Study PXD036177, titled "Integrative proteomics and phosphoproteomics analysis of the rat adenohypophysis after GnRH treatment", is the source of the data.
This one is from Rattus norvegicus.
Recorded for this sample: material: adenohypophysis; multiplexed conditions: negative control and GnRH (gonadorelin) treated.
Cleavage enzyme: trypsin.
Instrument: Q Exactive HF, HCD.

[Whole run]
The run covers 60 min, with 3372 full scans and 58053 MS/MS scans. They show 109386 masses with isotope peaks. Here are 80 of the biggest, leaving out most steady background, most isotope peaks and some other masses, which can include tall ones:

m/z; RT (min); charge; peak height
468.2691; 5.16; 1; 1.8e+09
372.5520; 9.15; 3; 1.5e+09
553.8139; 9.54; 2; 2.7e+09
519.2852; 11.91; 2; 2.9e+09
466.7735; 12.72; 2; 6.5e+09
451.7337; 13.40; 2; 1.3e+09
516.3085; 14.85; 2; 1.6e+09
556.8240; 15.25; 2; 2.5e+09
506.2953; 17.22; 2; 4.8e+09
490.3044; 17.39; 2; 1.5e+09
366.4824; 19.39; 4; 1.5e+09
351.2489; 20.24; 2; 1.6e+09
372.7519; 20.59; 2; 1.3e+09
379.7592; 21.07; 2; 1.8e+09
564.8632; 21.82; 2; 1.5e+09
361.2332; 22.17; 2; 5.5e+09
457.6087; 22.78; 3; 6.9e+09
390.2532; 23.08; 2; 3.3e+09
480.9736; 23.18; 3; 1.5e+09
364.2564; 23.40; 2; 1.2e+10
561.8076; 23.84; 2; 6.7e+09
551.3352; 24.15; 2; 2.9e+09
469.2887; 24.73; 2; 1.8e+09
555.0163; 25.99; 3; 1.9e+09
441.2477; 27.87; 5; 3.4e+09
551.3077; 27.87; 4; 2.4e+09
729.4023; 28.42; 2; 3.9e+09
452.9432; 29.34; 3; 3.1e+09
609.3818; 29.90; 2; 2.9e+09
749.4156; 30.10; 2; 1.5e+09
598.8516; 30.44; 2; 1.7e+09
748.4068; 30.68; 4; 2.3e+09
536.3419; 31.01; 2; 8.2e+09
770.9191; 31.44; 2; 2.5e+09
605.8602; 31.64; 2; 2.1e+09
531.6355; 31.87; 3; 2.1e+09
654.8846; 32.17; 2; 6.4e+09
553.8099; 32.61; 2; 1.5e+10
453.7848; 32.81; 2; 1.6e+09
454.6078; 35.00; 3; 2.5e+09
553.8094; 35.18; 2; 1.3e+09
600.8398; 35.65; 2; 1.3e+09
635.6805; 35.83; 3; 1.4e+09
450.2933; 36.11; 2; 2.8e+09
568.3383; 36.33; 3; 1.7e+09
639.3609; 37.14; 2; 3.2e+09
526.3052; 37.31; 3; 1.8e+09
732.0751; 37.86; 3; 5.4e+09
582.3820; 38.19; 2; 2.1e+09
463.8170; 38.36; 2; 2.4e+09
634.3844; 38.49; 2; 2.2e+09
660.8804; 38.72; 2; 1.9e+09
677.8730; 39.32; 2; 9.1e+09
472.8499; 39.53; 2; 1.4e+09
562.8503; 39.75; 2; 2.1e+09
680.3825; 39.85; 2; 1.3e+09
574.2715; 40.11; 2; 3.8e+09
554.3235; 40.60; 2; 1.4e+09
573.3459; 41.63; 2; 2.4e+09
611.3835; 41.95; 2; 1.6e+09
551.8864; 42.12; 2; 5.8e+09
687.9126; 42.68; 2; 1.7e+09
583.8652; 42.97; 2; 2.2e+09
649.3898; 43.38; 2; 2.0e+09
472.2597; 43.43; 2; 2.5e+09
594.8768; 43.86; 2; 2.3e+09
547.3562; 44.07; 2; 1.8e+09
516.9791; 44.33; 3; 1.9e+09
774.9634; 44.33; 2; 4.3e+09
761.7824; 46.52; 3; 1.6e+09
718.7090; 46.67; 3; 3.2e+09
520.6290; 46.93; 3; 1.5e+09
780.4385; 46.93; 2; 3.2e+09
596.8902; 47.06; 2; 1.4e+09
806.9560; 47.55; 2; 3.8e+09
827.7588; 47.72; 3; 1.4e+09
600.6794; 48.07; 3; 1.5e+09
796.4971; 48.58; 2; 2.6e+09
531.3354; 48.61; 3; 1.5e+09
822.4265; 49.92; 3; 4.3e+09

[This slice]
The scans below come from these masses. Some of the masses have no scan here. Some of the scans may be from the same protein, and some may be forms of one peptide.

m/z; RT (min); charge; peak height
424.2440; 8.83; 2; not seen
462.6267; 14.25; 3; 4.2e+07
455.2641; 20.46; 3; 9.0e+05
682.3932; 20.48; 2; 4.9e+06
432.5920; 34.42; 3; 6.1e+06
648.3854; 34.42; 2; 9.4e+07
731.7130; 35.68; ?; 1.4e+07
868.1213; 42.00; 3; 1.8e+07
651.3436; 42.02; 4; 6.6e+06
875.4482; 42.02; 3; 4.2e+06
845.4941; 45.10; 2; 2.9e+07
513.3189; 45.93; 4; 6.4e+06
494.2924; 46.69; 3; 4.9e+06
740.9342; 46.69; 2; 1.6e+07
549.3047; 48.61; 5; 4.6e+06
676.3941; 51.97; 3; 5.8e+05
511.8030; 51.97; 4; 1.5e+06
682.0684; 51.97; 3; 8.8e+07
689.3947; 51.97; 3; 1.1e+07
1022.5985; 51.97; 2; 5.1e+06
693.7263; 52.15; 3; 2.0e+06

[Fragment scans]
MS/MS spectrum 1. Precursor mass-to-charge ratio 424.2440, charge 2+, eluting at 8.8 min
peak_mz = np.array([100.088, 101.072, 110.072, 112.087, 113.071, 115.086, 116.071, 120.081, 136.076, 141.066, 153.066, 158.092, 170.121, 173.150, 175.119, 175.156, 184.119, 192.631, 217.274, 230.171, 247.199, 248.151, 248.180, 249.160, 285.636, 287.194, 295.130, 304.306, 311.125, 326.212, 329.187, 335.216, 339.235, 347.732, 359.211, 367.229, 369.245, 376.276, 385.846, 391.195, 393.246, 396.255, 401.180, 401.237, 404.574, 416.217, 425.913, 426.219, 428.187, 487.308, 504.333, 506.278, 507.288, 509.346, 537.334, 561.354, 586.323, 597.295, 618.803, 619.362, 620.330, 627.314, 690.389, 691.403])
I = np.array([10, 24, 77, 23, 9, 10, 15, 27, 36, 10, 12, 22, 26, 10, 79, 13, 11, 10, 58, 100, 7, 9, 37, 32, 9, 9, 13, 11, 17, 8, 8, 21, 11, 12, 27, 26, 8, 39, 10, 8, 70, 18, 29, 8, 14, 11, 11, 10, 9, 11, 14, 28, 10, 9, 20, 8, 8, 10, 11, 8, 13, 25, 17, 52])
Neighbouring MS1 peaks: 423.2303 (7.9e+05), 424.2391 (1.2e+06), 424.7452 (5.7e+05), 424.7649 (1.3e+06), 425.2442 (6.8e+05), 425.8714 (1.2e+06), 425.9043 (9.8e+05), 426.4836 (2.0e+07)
Peak identities: no ion series assigned
Proposed peptide: no peptide assigned

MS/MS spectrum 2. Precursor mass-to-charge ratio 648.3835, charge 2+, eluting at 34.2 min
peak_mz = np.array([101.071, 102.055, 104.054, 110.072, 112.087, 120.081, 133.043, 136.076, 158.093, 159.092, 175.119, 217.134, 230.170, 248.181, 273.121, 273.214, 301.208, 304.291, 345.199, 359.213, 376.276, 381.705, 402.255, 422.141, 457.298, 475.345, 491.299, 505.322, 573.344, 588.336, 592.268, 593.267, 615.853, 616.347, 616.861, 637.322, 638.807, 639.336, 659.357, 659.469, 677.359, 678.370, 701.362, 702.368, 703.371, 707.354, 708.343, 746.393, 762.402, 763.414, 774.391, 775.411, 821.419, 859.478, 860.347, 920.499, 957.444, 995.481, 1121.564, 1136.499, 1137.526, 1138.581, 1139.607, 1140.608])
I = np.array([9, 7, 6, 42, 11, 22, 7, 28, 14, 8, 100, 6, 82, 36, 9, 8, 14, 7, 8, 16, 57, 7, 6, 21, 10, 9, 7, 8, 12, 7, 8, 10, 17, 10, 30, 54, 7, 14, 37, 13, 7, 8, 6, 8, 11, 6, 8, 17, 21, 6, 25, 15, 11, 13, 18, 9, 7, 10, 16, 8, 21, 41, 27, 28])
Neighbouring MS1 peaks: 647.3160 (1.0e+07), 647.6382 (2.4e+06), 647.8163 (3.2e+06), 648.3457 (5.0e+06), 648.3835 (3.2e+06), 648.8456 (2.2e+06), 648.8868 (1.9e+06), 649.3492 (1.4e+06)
Peak identities: 102.055 = immonium E; 136.076 = immonium Y; 230.170 = whole tag; 359.213 = b1; 376.276 = y1; 475.345 = y2; 659.469 = y4; 708.343 = b4; 821.419 = b5; 920.499 = b6
Proposed peptide: [TMT6plex]-EYDALVK[TMT6plex]
Assignment confidence: fairly confident, 90%
Alternatives: none
Protein: Unconventional myosin-VI (Myo6, A0A8I6ACM8)

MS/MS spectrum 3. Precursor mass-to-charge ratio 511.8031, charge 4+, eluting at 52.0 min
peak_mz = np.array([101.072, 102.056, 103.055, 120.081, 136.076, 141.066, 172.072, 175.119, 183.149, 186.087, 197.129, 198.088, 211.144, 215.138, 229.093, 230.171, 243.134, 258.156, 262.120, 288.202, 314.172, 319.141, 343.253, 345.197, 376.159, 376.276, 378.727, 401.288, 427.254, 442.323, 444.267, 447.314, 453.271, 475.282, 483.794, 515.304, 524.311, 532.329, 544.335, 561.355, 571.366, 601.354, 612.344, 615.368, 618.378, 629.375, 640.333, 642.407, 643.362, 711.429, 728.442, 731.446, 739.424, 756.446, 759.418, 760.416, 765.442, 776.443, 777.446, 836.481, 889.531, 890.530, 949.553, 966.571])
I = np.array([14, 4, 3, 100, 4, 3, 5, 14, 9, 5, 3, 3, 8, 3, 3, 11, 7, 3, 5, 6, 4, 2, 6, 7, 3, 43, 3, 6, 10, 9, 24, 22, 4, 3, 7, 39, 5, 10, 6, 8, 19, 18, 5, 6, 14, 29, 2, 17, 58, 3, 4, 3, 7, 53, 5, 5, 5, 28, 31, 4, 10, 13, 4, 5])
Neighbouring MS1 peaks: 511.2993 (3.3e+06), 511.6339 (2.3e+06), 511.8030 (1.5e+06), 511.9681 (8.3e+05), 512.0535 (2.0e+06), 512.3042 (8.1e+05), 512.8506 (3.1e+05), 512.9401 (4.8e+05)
Peak identities: 102.056 = immonium E; 120.081 = immonium F; 172.072 = GN internal; 183.149 = PL-CO internal; 186.087 = AN internal; 211.144 = PL internal; 215.138 = LE-CO internal; 230.171 = whole tag; 243.134 = LE internal; 314.172 = LEA internal; 319.141 = FGN internal; 343.253 = b1; 376.276 = y1; 427.254 = LLEA internal; 442.323 = b2; 447.314 = y2; 453.271 = PLLE internal; 524.311 = PLLEA internal; 544.335 = y3-NH3; 561.355 = y3; 571.366 = b3; 601.354 = y4-NH3; 618.378 = y4; 642.407 = b4; 739.424 = b5-NH3; 756.446 = b5; 765.442 = y5; 836.481 = y6; 949.553 = b7-NH3; 966.571 = b7
Proposed peptide: [TMT6plex]-IVEANPLLEAFGNAK[TMT6plex]
Assignment confidence: confident, 99%
Alternatives: none
Protein: Unconventional myosin-VI (Myo6, A0A8I6ACM8)
Probable co-eluting peptide: [TMT6plex]-DVAQIFNNILR (3+), giving 175.119 = y1; 288.202 = y2; 401.288 = y3; 444.267 = b2; 515.304 = b3; 629.375 = y5; 643.362 = b4; 776.443 = y6; 889.531 = y7

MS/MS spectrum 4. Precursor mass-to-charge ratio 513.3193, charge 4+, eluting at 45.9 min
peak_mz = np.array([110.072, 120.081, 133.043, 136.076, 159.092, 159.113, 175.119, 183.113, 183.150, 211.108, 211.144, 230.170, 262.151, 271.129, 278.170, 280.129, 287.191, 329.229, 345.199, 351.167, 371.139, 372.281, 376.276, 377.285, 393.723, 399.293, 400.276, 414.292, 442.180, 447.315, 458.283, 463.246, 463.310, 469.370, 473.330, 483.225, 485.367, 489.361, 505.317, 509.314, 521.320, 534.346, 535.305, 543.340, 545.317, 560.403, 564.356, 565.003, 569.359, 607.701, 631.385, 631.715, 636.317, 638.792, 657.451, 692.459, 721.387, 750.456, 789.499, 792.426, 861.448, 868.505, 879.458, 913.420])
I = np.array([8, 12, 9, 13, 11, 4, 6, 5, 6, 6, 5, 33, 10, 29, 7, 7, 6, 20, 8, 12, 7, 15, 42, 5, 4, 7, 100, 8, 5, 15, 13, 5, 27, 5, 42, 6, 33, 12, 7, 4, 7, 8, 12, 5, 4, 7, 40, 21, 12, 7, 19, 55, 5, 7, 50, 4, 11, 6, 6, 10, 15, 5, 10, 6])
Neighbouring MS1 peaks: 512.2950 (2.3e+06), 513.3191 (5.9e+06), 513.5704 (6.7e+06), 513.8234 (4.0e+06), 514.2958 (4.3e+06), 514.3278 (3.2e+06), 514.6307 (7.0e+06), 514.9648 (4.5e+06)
Peak identities: 120.081 = immonium F; 230.170 = whole tag; 376.276 = y1; 458.283 = b2; 489.361 = y2; 560.403 = y3
Proposed peptide: [TMT6plex]-LDK[TMT6plex]FNEVVSALK[TMT6plex]
Assignment confidence: fairly confident, 90%
Alternatives: none
Protein: Unconventional myosin-VI (Myo6, A0A8I6ACM8)

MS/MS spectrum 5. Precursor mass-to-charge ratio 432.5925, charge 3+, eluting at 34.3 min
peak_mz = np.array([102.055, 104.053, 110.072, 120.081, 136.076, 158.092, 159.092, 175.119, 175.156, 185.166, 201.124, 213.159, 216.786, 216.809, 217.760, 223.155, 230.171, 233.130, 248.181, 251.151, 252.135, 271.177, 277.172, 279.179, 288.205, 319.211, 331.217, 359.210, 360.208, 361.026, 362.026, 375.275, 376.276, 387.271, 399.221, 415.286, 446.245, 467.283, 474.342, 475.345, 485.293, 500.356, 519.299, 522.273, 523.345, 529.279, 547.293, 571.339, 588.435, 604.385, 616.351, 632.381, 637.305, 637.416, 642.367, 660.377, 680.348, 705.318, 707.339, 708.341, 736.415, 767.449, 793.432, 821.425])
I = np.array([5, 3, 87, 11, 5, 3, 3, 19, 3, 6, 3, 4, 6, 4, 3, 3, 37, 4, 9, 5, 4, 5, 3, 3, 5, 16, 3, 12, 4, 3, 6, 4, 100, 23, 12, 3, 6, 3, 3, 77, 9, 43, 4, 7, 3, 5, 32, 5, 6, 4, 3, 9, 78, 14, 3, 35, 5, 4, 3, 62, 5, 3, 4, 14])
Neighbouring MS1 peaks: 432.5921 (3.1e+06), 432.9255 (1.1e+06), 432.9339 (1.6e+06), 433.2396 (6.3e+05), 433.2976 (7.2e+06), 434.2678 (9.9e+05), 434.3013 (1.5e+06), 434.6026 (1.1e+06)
The same neutral mass as scan 2, at another charge and at about the same time. Shared peaks include scan 2's b1, b4, b5, y1 and y2.
Peak identities: 102.055 = immonium E; 136.076 = immonium Y; 185.166 = LV-CO internal; 213.159 = LV internal; 230.171 = whole tag; 331.217 = a1; 359.210 = b1; 376.276 = y1; 399.221 = DALV internal; 475.345 = y2; 522.273 = b2; 588.435 = y3; 637.305 = b3; 680.348 = a4; 708.341 = b4; 793.432 = a5; 821.425 = b5
Proposed peptide: [TMT6plex]-EYDALVK[TMT6plex]
Assignment confidence: confident, 98%
Alternatives: none
Protein: Unconventional myosin-VI (Myo6, A0A8I6ACM8)

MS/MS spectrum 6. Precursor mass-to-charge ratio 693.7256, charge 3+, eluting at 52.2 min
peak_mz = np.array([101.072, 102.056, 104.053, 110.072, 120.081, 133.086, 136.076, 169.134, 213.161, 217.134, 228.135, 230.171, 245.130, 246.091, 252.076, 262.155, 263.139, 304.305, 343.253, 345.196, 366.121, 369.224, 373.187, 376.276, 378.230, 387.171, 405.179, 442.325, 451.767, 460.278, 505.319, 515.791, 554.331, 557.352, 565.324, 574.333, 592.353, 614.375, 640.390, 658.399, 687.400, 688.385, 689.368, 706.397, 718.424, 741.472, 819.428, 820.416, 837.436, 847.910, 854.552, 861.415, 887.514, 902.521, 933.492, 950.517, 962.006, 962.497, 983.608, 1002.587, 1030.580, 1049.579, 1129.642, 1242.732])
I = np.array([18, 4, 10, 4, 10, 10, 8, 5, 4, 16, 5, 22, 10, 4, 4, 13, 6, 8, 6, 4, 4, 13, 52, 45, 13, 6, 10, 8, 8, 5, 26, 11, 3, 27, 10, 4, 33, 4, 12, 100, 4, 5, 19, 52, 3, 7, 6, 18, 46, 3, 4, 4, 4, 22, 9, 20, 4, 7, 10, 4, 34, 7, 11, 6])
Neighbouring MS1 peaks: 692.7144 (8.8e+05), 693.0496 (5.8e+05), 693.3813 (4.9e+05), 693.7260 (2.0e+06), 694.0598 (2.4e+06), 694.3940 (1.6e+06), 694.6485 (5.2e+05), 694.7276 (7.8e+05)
Peak identities: 101.072 = immonium Q; 102.056 = immonium E; 104.053 = immonium M; 120.081 = immonium F; 213.161 = VL internal; 217.134 = PF-CO internal; 228.135 = QV internal; 230.171 = whole tag; 245.130 = PF internal; 246.091 = MN internal; 343.253 = b1; 373.187 = PFQ internal; 376.276 = y1; 442.325 = b2; 505.319 = y2; 557.352 = b3; 592.353 = y3; 640.390 = b4-H2O; 658.399 = b4; 688.385 = y4-H2O; 689.368 = y4-NH3; 706.397 = y4; 819.428 = y12 2+; 820.416 = y5-NH3; 837.436 = y5; 902.521 = b6; 933.492 = y6-NH3; 950.517 = y6; 1002.587 = a7; 1030.580 = b7; 1049.579 = y7; 1129.642 = b8; 1242.732 = b9
Proposed peptide: [TMT6plex]-IVN[Deamidated]TPFQVLMNSEK[TMT6plex]
Assignment confidence: confident, 99%
Alternatives: none
Protein: Transmembrane 9 superfamily member 4 (Tm9sf4, Q4KLL4)

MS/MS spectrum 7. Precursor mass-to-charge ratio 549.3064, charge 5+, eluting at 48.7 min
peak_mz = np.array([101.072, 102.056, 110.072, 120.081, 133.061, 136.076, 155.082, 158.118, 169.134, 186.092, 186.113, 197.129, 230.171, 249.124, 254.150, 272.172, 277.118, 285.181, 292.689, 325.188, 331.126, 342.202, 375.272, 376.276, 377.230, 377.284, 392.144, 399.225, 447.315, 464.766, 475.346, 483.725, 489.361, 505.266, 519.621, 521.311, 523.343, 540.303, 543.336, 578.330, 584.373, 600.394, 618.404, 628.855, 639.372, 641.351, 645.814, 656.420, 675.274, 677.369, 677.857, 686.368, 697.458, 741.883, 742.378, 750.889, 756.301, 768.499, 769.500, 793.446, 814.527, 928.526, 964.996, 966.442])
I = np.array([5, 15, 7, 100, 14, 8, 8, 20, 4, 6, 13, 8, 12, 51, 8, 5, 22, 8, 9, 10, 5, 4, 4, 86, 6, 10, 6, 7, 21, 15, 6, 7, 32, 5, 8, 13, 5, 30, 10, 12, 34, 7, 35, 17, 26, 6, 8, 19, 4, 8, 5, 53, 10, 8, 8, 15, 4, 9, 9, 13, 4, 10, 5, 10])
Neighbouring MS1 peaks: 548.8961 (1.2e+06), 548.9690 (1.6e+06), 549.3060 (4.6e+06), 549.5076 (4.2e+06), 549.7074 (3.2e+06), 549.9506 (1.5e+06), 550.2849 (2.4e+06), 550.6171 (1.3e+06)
Peak identities: 101.072 = immonium Q; 102.056 = immonium E; 110.072 = immonium H; 120.081 = immonium F; 136.076 = immonium Y; 230.171 = whole tag; 254.150 = VPG internal; 325.188 = PIN internal; 342.202 = VEI internal; 376.276 = y1; 489.361 = y2; 540.303 = b2; 600.394 = y3-H2O; 618.404 = y3; 639.372 = b3; 793.446 = b5; 814.527 = y5; 964.996 = b15 2+
Proposed peptide: [TMT6plex]-FYVPGVAPINFHQNDPVEIK[TMT6plex]
Assignment confidence: fairly confident, 90%
Alternatives: none
Protein: Transmembrane 9 superfamily member 4 (Tm9sf4, Q4KLL4)

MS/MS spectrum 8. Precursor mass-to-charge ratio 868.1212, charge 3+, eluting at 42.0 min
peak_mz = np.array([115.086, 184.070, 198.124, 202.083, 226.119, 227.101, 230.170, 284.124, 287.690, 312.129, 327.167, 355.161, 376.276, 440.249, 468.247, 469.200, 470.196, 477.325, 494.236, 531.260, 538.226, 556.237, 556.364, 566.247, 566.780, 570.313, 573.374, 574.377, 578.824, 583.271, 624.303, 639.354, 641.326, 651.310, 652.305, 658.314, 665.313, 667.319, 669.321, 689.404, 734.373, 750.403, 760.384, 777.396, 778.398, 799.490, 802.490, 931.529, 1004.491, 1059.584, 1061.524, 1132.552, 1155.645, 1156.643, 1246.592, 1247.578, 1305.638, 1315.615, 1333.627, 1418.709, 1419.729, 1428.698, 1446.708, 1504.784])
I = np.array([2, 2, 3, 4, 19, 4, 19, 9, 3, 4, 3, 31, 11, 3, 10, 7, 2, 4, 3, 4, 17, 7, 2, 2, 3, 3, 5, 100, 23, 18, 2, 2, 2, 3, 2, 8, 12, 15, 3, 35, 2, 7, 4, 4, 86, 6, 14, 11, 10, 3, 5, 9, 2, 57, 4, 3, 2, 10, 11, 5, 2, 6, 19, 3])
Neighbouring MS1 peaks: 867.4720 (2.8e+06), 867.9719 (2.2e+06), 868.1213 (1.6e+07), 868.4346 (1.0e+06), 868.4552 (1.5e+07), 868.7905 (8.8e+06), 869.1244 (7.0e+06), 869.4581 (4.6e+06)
Peak identities: 184.070 = NS-H2O internal; 198.124 = PQ-CO internal; 202.083 = NS internal; 226.119 = PQ internal; 227.101 = PE internal; 230.170 = whole tag; 284.124 = PEG internal; 287.690 = y3 2+; 355.161 = PQE internal; 376.276 = y1; 468.247 = LPQE internal; 477.325 = y2; 556.237 = PEGANS internal; 556.364 = y3-H2O; 570.313 = y8-NH3 2+; 574.377 = y3; 578.824 = y8 2+; 583.271 = PQEID internal; 665.313 = b4; 689.404 = y4; 750.403 = a5; 760.384 = b5-H2O; 778.398 = b5; 802.490 = y5; 931.529 = y6; 1004.491 = b7; 1059.584 = y7; 1061.524 = b8; 1132.552 = b9; 1156.643 = y8; 1246.592 = b10; 1305.638 = a11; 1315.615 = b11-H2O; 1333.627 = b11; 1418.709 = a12; 1428.698 = b12-H2O; 1446.708 = b12
Proposed peptide: [TMT6plex]-SSC[Carbamidomethyl]TLPEGANSLPQEIDPTK[TMT6plex]
Assignment confidence: confident, 99%
Alternatives: none
Protein: Transmembrane 9 superfamily member 4 (Tm9sf4, Q4KLL4)

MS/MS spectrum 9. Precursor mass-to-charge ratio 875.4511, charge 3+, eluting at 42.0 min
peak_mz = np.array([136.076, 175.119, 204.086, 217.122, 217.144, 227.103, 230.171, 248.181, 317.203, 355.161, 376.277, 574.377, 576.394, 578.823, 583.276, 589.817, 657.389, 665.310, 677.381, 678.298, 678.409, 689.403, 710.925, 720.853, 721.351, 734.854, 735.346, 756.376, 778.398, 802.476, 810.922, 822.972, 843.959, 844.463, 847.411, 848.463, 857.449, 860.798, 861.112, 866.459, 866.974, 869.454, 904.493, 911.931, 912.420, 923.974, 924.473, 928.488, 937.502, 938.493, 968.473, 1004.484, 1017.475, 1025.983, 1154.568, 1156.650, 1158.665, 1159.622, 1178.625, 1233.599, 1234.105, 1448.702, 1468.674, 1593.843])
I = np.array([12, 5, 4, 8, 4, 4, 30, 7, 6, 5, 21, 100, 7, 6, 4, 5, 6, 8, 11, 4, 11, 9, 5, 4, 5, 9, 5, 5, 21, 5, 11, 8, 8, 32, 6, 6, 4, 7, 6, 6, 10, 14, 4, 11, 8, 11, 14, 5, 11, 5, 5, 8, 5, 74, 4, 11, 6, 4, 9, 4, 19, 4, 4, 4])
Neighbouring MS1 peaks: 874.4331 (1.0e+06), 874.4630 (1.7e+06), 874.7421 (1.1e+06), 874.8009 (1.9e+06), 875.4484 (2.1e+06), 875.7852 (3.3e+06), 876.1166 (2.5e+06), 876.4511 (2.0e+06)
Peak identities: no ion series assigned
Proposed peptide: no reliable match

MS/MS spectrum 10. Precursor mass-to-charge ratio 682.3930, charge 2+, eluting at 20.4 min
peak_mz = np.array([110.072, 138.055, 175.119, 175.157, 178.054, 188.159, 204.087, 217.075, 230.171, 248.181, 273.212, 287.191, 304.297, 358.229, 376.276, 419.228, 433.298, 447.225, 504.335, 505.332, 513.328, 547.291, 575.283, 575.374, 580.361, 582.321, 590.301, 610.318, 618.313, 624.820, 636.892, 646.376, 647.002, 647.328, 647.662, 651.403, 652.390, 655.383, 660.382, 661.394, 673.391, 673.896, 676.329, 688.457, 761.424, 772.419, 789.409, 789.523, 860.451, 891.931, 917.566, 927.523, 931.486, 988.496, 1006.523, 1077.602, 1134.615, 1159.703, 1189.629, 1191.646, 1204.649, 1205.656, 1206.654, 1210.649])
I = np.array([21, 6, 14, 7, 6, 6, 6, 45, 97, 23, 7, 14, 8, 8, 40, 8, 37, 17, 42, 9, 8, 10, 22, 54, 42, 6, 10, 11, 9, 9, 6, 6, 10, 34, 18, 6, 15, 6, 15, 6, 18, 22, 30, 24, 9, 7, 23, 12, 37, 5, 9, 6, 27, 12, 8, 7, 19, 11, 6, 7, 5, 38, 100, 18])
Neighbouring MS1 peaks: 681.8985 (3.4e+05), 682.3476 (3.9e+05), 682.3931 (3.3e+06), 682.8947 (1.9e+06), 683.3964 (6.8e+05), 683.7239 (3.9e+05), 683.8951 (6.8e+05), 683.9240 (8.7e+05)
Peak identities: 230.171 = whole tag; 287.191 = b1; 376.276 = y1; 419.228 = a2; 433.298 = y2; 447.225 = b2; 504.335 = y3; 547.291 = a3; 575.283 = b3; 575.374 = y4; 673.391 = precursor-H2O 2+; 673.896 = precursor-H2O 2+ iso1; 676.329 = b4; 688.457 = y5; 761.424 = a5; 789.409 = b5; 860.451 = b6; 917.566 = y7; 931.486 = b7; 988.496 = b8; 1077.602 = y8
Proposed peptide: [TMT6plex]-GC[Carbamidomethyl]QTIAAGK[TMT6plex]
Assignment confidence: confident, 99%
Alternatives: none
Protein: Serine/threonine-protein kinase MRCK alpha (Cdc42bpa, O54874)

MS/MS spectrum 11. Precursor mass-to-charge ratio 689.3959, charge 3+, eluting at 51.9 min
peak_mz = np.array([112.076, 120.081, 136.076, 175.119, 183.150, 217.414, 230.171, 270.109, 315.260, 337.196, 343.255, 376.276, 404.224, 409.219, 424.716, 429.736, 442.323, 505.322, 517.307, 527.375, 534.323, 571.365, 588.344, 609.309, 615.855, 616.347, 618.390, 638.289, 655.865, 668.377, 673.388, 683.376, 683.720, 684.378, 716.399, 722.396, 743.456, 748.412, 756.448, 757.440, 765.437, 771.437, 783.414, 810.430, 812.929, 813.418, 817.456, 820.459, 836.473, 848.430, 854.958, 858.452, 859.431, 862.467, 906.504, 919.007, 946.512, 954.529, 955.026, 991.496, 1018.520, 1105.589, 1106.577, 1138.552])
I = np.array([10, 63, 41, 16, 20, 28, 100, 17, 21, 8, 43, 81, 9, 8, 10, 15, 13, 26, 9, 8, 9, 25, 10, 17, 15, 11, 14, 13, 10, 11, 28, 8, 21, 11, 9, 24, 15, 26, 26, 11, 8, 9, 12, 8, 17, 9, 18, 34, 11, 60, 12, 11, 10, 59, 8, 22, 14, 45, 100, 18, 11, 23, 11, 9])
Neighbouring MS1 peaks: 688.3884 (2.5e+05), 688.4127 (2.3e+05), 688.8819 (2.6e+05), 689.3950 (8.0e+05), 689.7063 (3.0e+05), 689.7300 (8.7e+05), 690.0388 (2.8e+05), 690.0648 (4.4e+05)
Peak identities: no ion series assigned
Proposed peptide: none found

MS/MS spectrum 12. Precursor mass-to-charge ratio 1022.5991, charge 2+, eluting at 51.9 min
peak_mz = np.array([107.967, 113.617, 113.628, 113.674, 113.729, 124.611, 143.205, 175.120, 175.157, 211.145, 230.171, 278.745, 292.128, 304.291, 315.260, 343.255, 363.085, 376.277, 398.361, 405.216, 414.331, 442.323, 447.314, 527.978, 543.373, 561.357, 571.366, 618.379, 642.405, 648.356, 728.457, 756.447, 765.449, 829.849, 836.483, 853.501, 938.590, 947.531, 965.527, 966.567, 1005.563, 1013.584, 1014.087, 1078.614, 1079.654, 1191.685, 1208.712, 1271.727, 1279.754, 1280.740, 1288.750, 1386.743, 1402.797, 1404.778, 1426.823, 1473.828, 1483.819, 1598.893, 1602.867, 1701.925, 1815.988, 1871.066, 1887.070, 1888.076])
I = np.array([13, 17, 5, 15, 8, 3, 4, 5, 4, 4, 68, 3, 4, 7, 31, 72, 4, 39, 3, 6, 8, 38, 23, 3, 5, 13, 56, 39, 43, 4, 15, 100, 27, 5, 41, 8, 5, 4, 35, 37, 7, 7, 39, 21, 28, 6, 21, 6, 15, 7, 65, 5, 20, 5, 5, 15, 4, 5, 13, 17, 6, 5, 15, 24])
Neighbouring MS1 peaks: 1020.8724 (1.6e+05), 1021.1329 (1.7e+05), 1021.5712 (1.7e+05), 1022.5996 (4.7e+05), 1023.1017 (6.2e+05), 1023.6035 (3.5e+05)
Same neutral mass as scan 3, in a different charge state and at about the same time. Shared peaks include that scan's b4, b5, y1, y2, y3, y4, y5 and y6.
Peak identities: 211.145 = PL internal; 230.171 = whole tag; 315.260 = a1; 343.255 = b1; 376.277 = y1; 414.331 = a2; 442.323 = b2; 447.314 = y2; 543.373 = a3; 561.357 = y3; 571.366 = b3; 618.379 = y4; 642.405 = b4; 756.447 = b5; 765.449 = y5; 836.483 = y6; 853.501 = b6; 965.527 = y7; 1013.584 = precursor-H2O 2+; 1014.087 = precursor-NH3 2+; 1078.614 = y8; 1191.685 = y9; 1208.712 = b9; 1271.727 = y10-NH3; 1279.754 = b10; 1288.750 = y10; 1402.797 = y11; 1426.823 = b11; 1473.828 = y12; 1602.867 = y13; 1701.925 = y14
Proposed peptide: [TMT6plex]-IVEANPLLEAFGNAK[TMT6plex]
Assignment confidence: confident, 99%
Alternatives: none
Protein: Unconventional myosin-VI (Myo6, A0A8I6ACM8)

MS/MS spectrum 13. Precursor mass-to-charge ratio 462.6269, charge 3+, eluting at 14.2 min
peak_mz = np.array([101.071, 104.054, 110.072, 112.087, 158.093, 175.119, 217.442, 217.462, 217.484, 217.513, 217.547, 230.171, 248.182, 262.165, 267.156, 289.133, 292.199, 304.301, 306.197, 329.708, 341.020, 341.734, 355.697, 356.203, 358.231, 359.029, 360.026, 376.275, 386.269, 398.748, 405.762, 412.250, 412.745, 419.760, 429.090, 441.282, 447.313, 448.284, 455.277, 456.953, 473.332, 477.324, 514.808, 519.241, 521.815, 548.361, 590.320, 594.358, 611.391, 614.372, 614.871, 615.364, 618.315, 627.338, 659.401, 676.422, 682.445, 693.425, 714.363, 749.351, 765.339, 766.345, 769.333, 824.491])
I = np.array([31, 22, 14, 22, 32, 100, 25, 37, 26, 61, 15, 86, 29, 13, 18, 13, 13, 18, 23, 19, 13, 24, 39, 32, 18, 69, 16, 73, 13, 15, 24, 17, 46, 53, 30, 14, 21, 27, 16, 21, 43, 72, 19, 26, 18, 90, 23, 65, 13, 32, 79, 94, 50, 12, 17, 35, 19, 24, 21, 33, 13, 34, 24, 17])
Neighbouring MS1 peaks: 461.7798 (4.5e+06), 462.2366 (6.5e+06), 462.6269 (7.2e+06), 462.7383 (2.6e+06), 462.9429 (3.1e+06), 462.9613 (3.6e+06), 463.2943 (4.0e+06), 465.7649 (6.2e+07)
Peak identities: 101.071 = immonium Q; 112.087 = immonium R-NH3; 230.171 = whole tag; 262.165 = b3-NH3 2+; 306.197 = b4 2+; 329.708 = y4-H2O 2+; 376.275 = y1; 386.269 = b1; 419.760 = b6 2+; 455.277 = b7 2+; 456.953 = precursor-NH3 3+; 477.324 = y2; 548.361 = y3; 594.358 = b4-NH3; 611.391 = b4; 659.401 = y4-NH3; 676.422 = y4; 693.425 = b5-NH3
Proposed peptide: [TMT6plex]-RGPAVQATK[TMT6plex]
Assignment confidence: confident, 99%
Alternatives: none
Protein: Unconventional myosin-VI (Myo6, A0A8I6ACM8)

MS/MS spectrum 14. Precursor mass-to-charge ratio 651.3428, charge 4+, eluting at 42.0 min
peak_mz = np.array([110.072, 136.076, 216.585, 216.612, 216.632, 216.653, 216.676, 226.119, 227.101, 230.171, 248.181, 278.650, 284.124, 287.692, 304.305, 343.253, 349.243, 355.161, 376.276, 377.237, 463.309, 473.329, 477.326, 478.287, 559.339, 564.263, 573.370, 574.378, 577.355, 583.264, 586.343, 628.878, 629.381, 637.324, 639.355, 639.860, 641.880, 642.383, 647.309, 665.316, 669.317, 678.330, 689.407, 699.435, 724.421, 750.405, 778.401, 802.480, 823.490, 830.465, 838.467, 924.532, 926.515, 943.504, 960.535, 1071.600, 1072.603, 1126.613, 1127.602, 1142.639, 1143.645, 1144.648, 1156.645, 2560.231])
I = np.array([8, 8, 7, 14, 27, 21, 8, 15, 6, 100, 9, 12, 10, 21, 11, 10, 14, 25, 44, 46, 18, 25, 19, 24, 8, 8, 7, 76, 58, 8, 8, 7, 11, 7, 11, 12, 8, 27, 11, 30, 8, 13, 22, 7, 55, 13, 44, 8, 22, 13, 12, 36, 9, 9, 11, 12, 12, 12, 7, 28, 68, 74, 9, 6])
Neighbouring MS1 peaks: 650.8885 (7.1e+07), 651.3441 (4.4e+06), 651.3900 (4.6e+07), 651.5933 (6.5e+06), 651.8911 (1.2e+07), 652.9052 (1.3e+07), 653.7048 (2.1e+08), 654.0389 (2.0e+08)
Same neutral mass as scan 8, in a different charge state and at about the same time. Recurring here: scan 8's b5, y1, y2, y3, y3 2+, y4, y5 and y8.
Peak identities: 230.171 = whole tag; 284.124 = PEG internal; 287.692 = y3 2+; 355.161 = PQE internal; 376.276 = y1; 477.326 = y2; 564.263 = b3; 574.378 = y3; 637.324 = a4; 647.309 = b4-H2O; 665.316 = b4; 689.407 = y4; 750.405 = a5; 778.401 = b5; 802.480 = y5; 960.535 = y16-H2O 2+; 1156.645 = y8
Proposed peptide: [TMT6plex]-SSC[Carbamidomethyl]TLPEGANSLPQEIDPTK[TMT6plex]
Assignment confidence: fairly confident, 90%
Alternatives: none
Protein: Transmembrane 9 superfamily member 4 (Tm9sf4, Q4KLL4)

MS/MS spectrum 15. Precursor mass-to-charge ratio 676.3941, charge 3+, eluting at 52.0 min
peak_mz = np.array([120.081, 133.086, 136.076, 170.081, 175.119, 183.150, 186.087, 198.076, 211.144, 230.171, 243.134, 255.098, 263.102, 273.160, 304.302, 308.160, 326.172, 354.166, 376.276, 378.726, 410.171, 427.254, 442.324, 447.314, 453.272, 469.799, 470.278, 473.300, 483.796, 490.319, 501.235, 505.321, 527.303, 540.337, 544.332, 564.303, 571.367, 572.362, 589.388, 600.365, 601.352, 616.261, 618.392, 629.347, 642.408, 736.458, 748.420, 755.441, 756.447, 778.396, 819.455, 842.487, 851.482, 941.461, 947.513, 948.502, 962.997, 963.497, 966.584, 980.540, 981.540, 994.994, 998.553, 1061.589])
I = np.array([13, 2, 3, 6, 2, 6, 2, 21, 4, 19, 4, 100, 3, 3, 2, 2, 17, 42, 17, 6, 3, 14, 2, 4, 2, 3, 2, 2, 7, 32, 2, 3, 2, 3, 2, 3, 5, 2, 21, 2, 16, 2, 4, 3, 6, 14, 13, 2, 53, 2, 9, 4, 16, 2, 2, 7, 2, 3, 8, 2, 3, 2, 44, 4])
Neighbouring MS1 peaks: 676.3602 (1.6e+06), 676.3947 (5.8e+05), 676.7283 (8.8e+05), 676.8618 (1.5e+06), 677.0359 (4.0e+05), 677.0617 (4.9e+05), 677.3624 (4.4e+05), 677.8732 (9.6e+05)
Against scan 3, the neutral mass is about 17.02 Da lighter. Recurring here: scan 3's b2, b3, b4, b5, b7, y1 and y2. Shifted by that mass: that scan's y3 to 544.332, y4 to 601.352, y5 to 748.420, y6 to 819.455.
Peak identities: 120.081 = immonium F; 230.171 = whole tag; 376.276 = y1; 427.254 = LLEA internal; 442.324 = b2; 447.314 = y2; 453.272 = PLLE internal; 527.303 = y3-NH3; 544.332 = y3; 571.367 = b3; 601.352 = y4; 642.408 = b4; 748.420 = y5; 756.447 = b5; 819.455 = y6; 948.502 = y7; 966.584 = b7; 1061.589 = y8
Proposed peptide: [TMT6plex]-IVEANPLLEAFGN[Ammonia-loss]AK[TMT6plex]
Assignment confidence: leaning, 75%
Alternatives: none
Protein: Unconventional myosin-VI (Myo6, A0A8I6ACM8), if the peptide is right

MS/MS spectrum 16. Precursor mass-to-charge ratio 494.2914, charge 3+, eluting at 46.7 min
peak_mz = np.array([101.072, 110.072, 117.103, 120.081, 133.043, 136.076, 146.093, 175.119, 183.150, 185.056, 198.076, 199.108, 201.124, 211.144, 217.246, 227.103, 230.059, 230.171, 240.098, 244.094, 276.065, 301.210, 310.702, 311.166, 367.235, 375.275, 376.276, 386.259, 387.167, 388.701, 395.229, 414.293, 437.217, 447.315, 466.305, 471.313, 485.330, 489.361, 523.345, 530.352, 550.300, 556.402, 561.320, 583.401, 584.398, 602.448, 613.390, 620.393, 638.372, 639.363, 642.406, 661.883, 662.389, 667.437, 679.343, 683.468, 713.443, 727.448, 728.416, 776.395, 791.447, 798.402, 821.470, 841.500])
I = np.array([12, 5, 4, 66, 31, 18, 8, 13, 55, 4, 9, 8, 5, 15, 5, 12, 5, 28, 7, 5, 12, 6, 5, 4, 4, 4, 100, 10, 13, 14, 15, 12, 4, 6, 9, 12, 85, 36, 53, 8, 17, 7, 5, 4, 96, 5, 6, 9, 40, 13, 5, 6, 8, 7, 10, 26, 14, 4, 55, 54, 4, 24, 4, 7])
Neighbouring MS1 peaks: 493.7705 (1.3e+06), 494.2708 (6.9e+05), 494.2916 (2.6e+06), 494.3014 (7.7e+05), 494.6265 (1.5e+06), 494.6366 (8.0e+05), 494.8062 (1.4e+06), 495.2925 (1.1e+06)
Peak identities: 120.081 = immonium F; 133.043 = immonium C(cam); 230.171 = whole tag; 276.065 = C[Carbamidomethyl]D internal; 301.210 = b1; 376.276 = y1; 414.293 = b2; 485.330 = b3; 523.345 = y2; 556.402 = a4; 584.398 = b4; 638.372 = y3; 683.468 = b5; 798.402 = y4
Proposed peptide: [TMT6plex]-ALAVVC[Carbamidomethyl]DFK[TMT6plex]
Assignment confidence: confident, 99%
Alternatives: none
Protein: Serine/threonine-protein kinase MRCK alpha (Cdc42bpa, O54874)

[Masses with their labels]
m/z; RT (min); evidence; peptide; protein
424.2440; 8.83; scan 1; unlabelled; -
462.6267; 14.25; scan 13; [TMT6plex]-RGPAVQATK[TMT6plex]; Myo6
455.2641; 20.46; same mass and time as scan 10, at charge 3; [TMT6plex]-GC[Carbamidomethyl]QTIAAGK[TMT6plex]; Cdc42bpa
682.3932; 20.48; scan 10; [TMT6plex]-GC[Carbamidomethyl]QTIAAGK[TMT6plex]; Cdc42bpa
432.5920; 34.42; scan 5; [TMT6plex]-EYDALVK[TMT6plex]; Myo6
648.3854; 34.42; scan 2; [TMT6plex]-EYDALVK[TMT6plex]; Myo6
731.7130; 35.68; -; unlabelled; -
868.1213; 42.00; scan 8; [TMT6plex]-SSC[Carbamidomethyl]TLPEGANSLPQEIDPTK[TMT6plex]; Tm9sf4
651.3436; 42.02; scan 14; [TMT6plex]-SSC[Carbamidomethyl]TLPEGANSLPQEIDPTK[TMT6plex]; Tm9sf4
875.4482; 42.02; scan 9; unlabelled; -
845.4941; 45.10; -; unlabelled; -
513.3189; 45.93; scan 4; [TMT6plex]-LDK[TMT6plex]FNEVVSALK[TMT6plex]; Myo6
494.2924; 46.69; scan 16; [TMT6plex]-ALAVVC[Carbamidomethyl]DFK[TMT6plex]; Cdc42bpa
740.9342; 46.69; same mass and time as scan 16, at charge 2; [TMT6plex]-ALAVVC[Carbamidomethyl]DFK[TMT6plex]; Cdc42bpa
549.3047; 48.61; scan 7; [TMT6plex]-FYVPGVAPINFHQNDPVEIK[TMT6plex]; Tm9sf4
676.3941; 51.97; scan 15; [TMT6plex]-IVEANPLLEAFGN[Ammonia-loss]AK[TMT6plex] (uncertain); Myo6, if the peptide is right
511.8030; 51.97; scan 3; [TMT6plex]-IVEANPLLEAFGNAK[TMT6plex]; Myo6
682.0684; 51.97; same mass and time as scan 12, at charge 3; [TMT6plex]-IVEANPLLEAFGNAK[TMT6plex]; Myo6
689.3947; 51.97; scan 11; unlabelled; -
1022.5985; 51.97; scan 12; [TMT6plex]-IVEANPLLEAFGNAK[TMT6plex]; Myo6
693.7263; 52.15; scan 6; [TMT6plex]-IVN[Deamidated]TPFQVLMNSEK[TMT6plex]; Tm9sf4

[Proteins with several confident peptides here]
- Scans 2, 3, 4, 5, 12 and 13: 4 peptides of Unconventional myosin-VI (Myo6, A0A8I6ACM8). These scans cover residues 182-196, 850-861, 898-904 and 1068-1076 of its 1294 residues. Scan 15 may belong here too.
- Scans 6, 7, 8 and 14: 3 peptides of Transmembrane 9 superfamily member 4 (Tm9sf4, Q4KLL4). These scans cover residues 24-43, 85-98 and 226-245 of its 643 residues.
- Scans 10 and 16: 2 peptides of Serine/threonine-protein kinase MRCK alpha (Cdc42bpa, O54874). These scans cover residues 1104-1112 and 1313-1321 of its 1732 residues.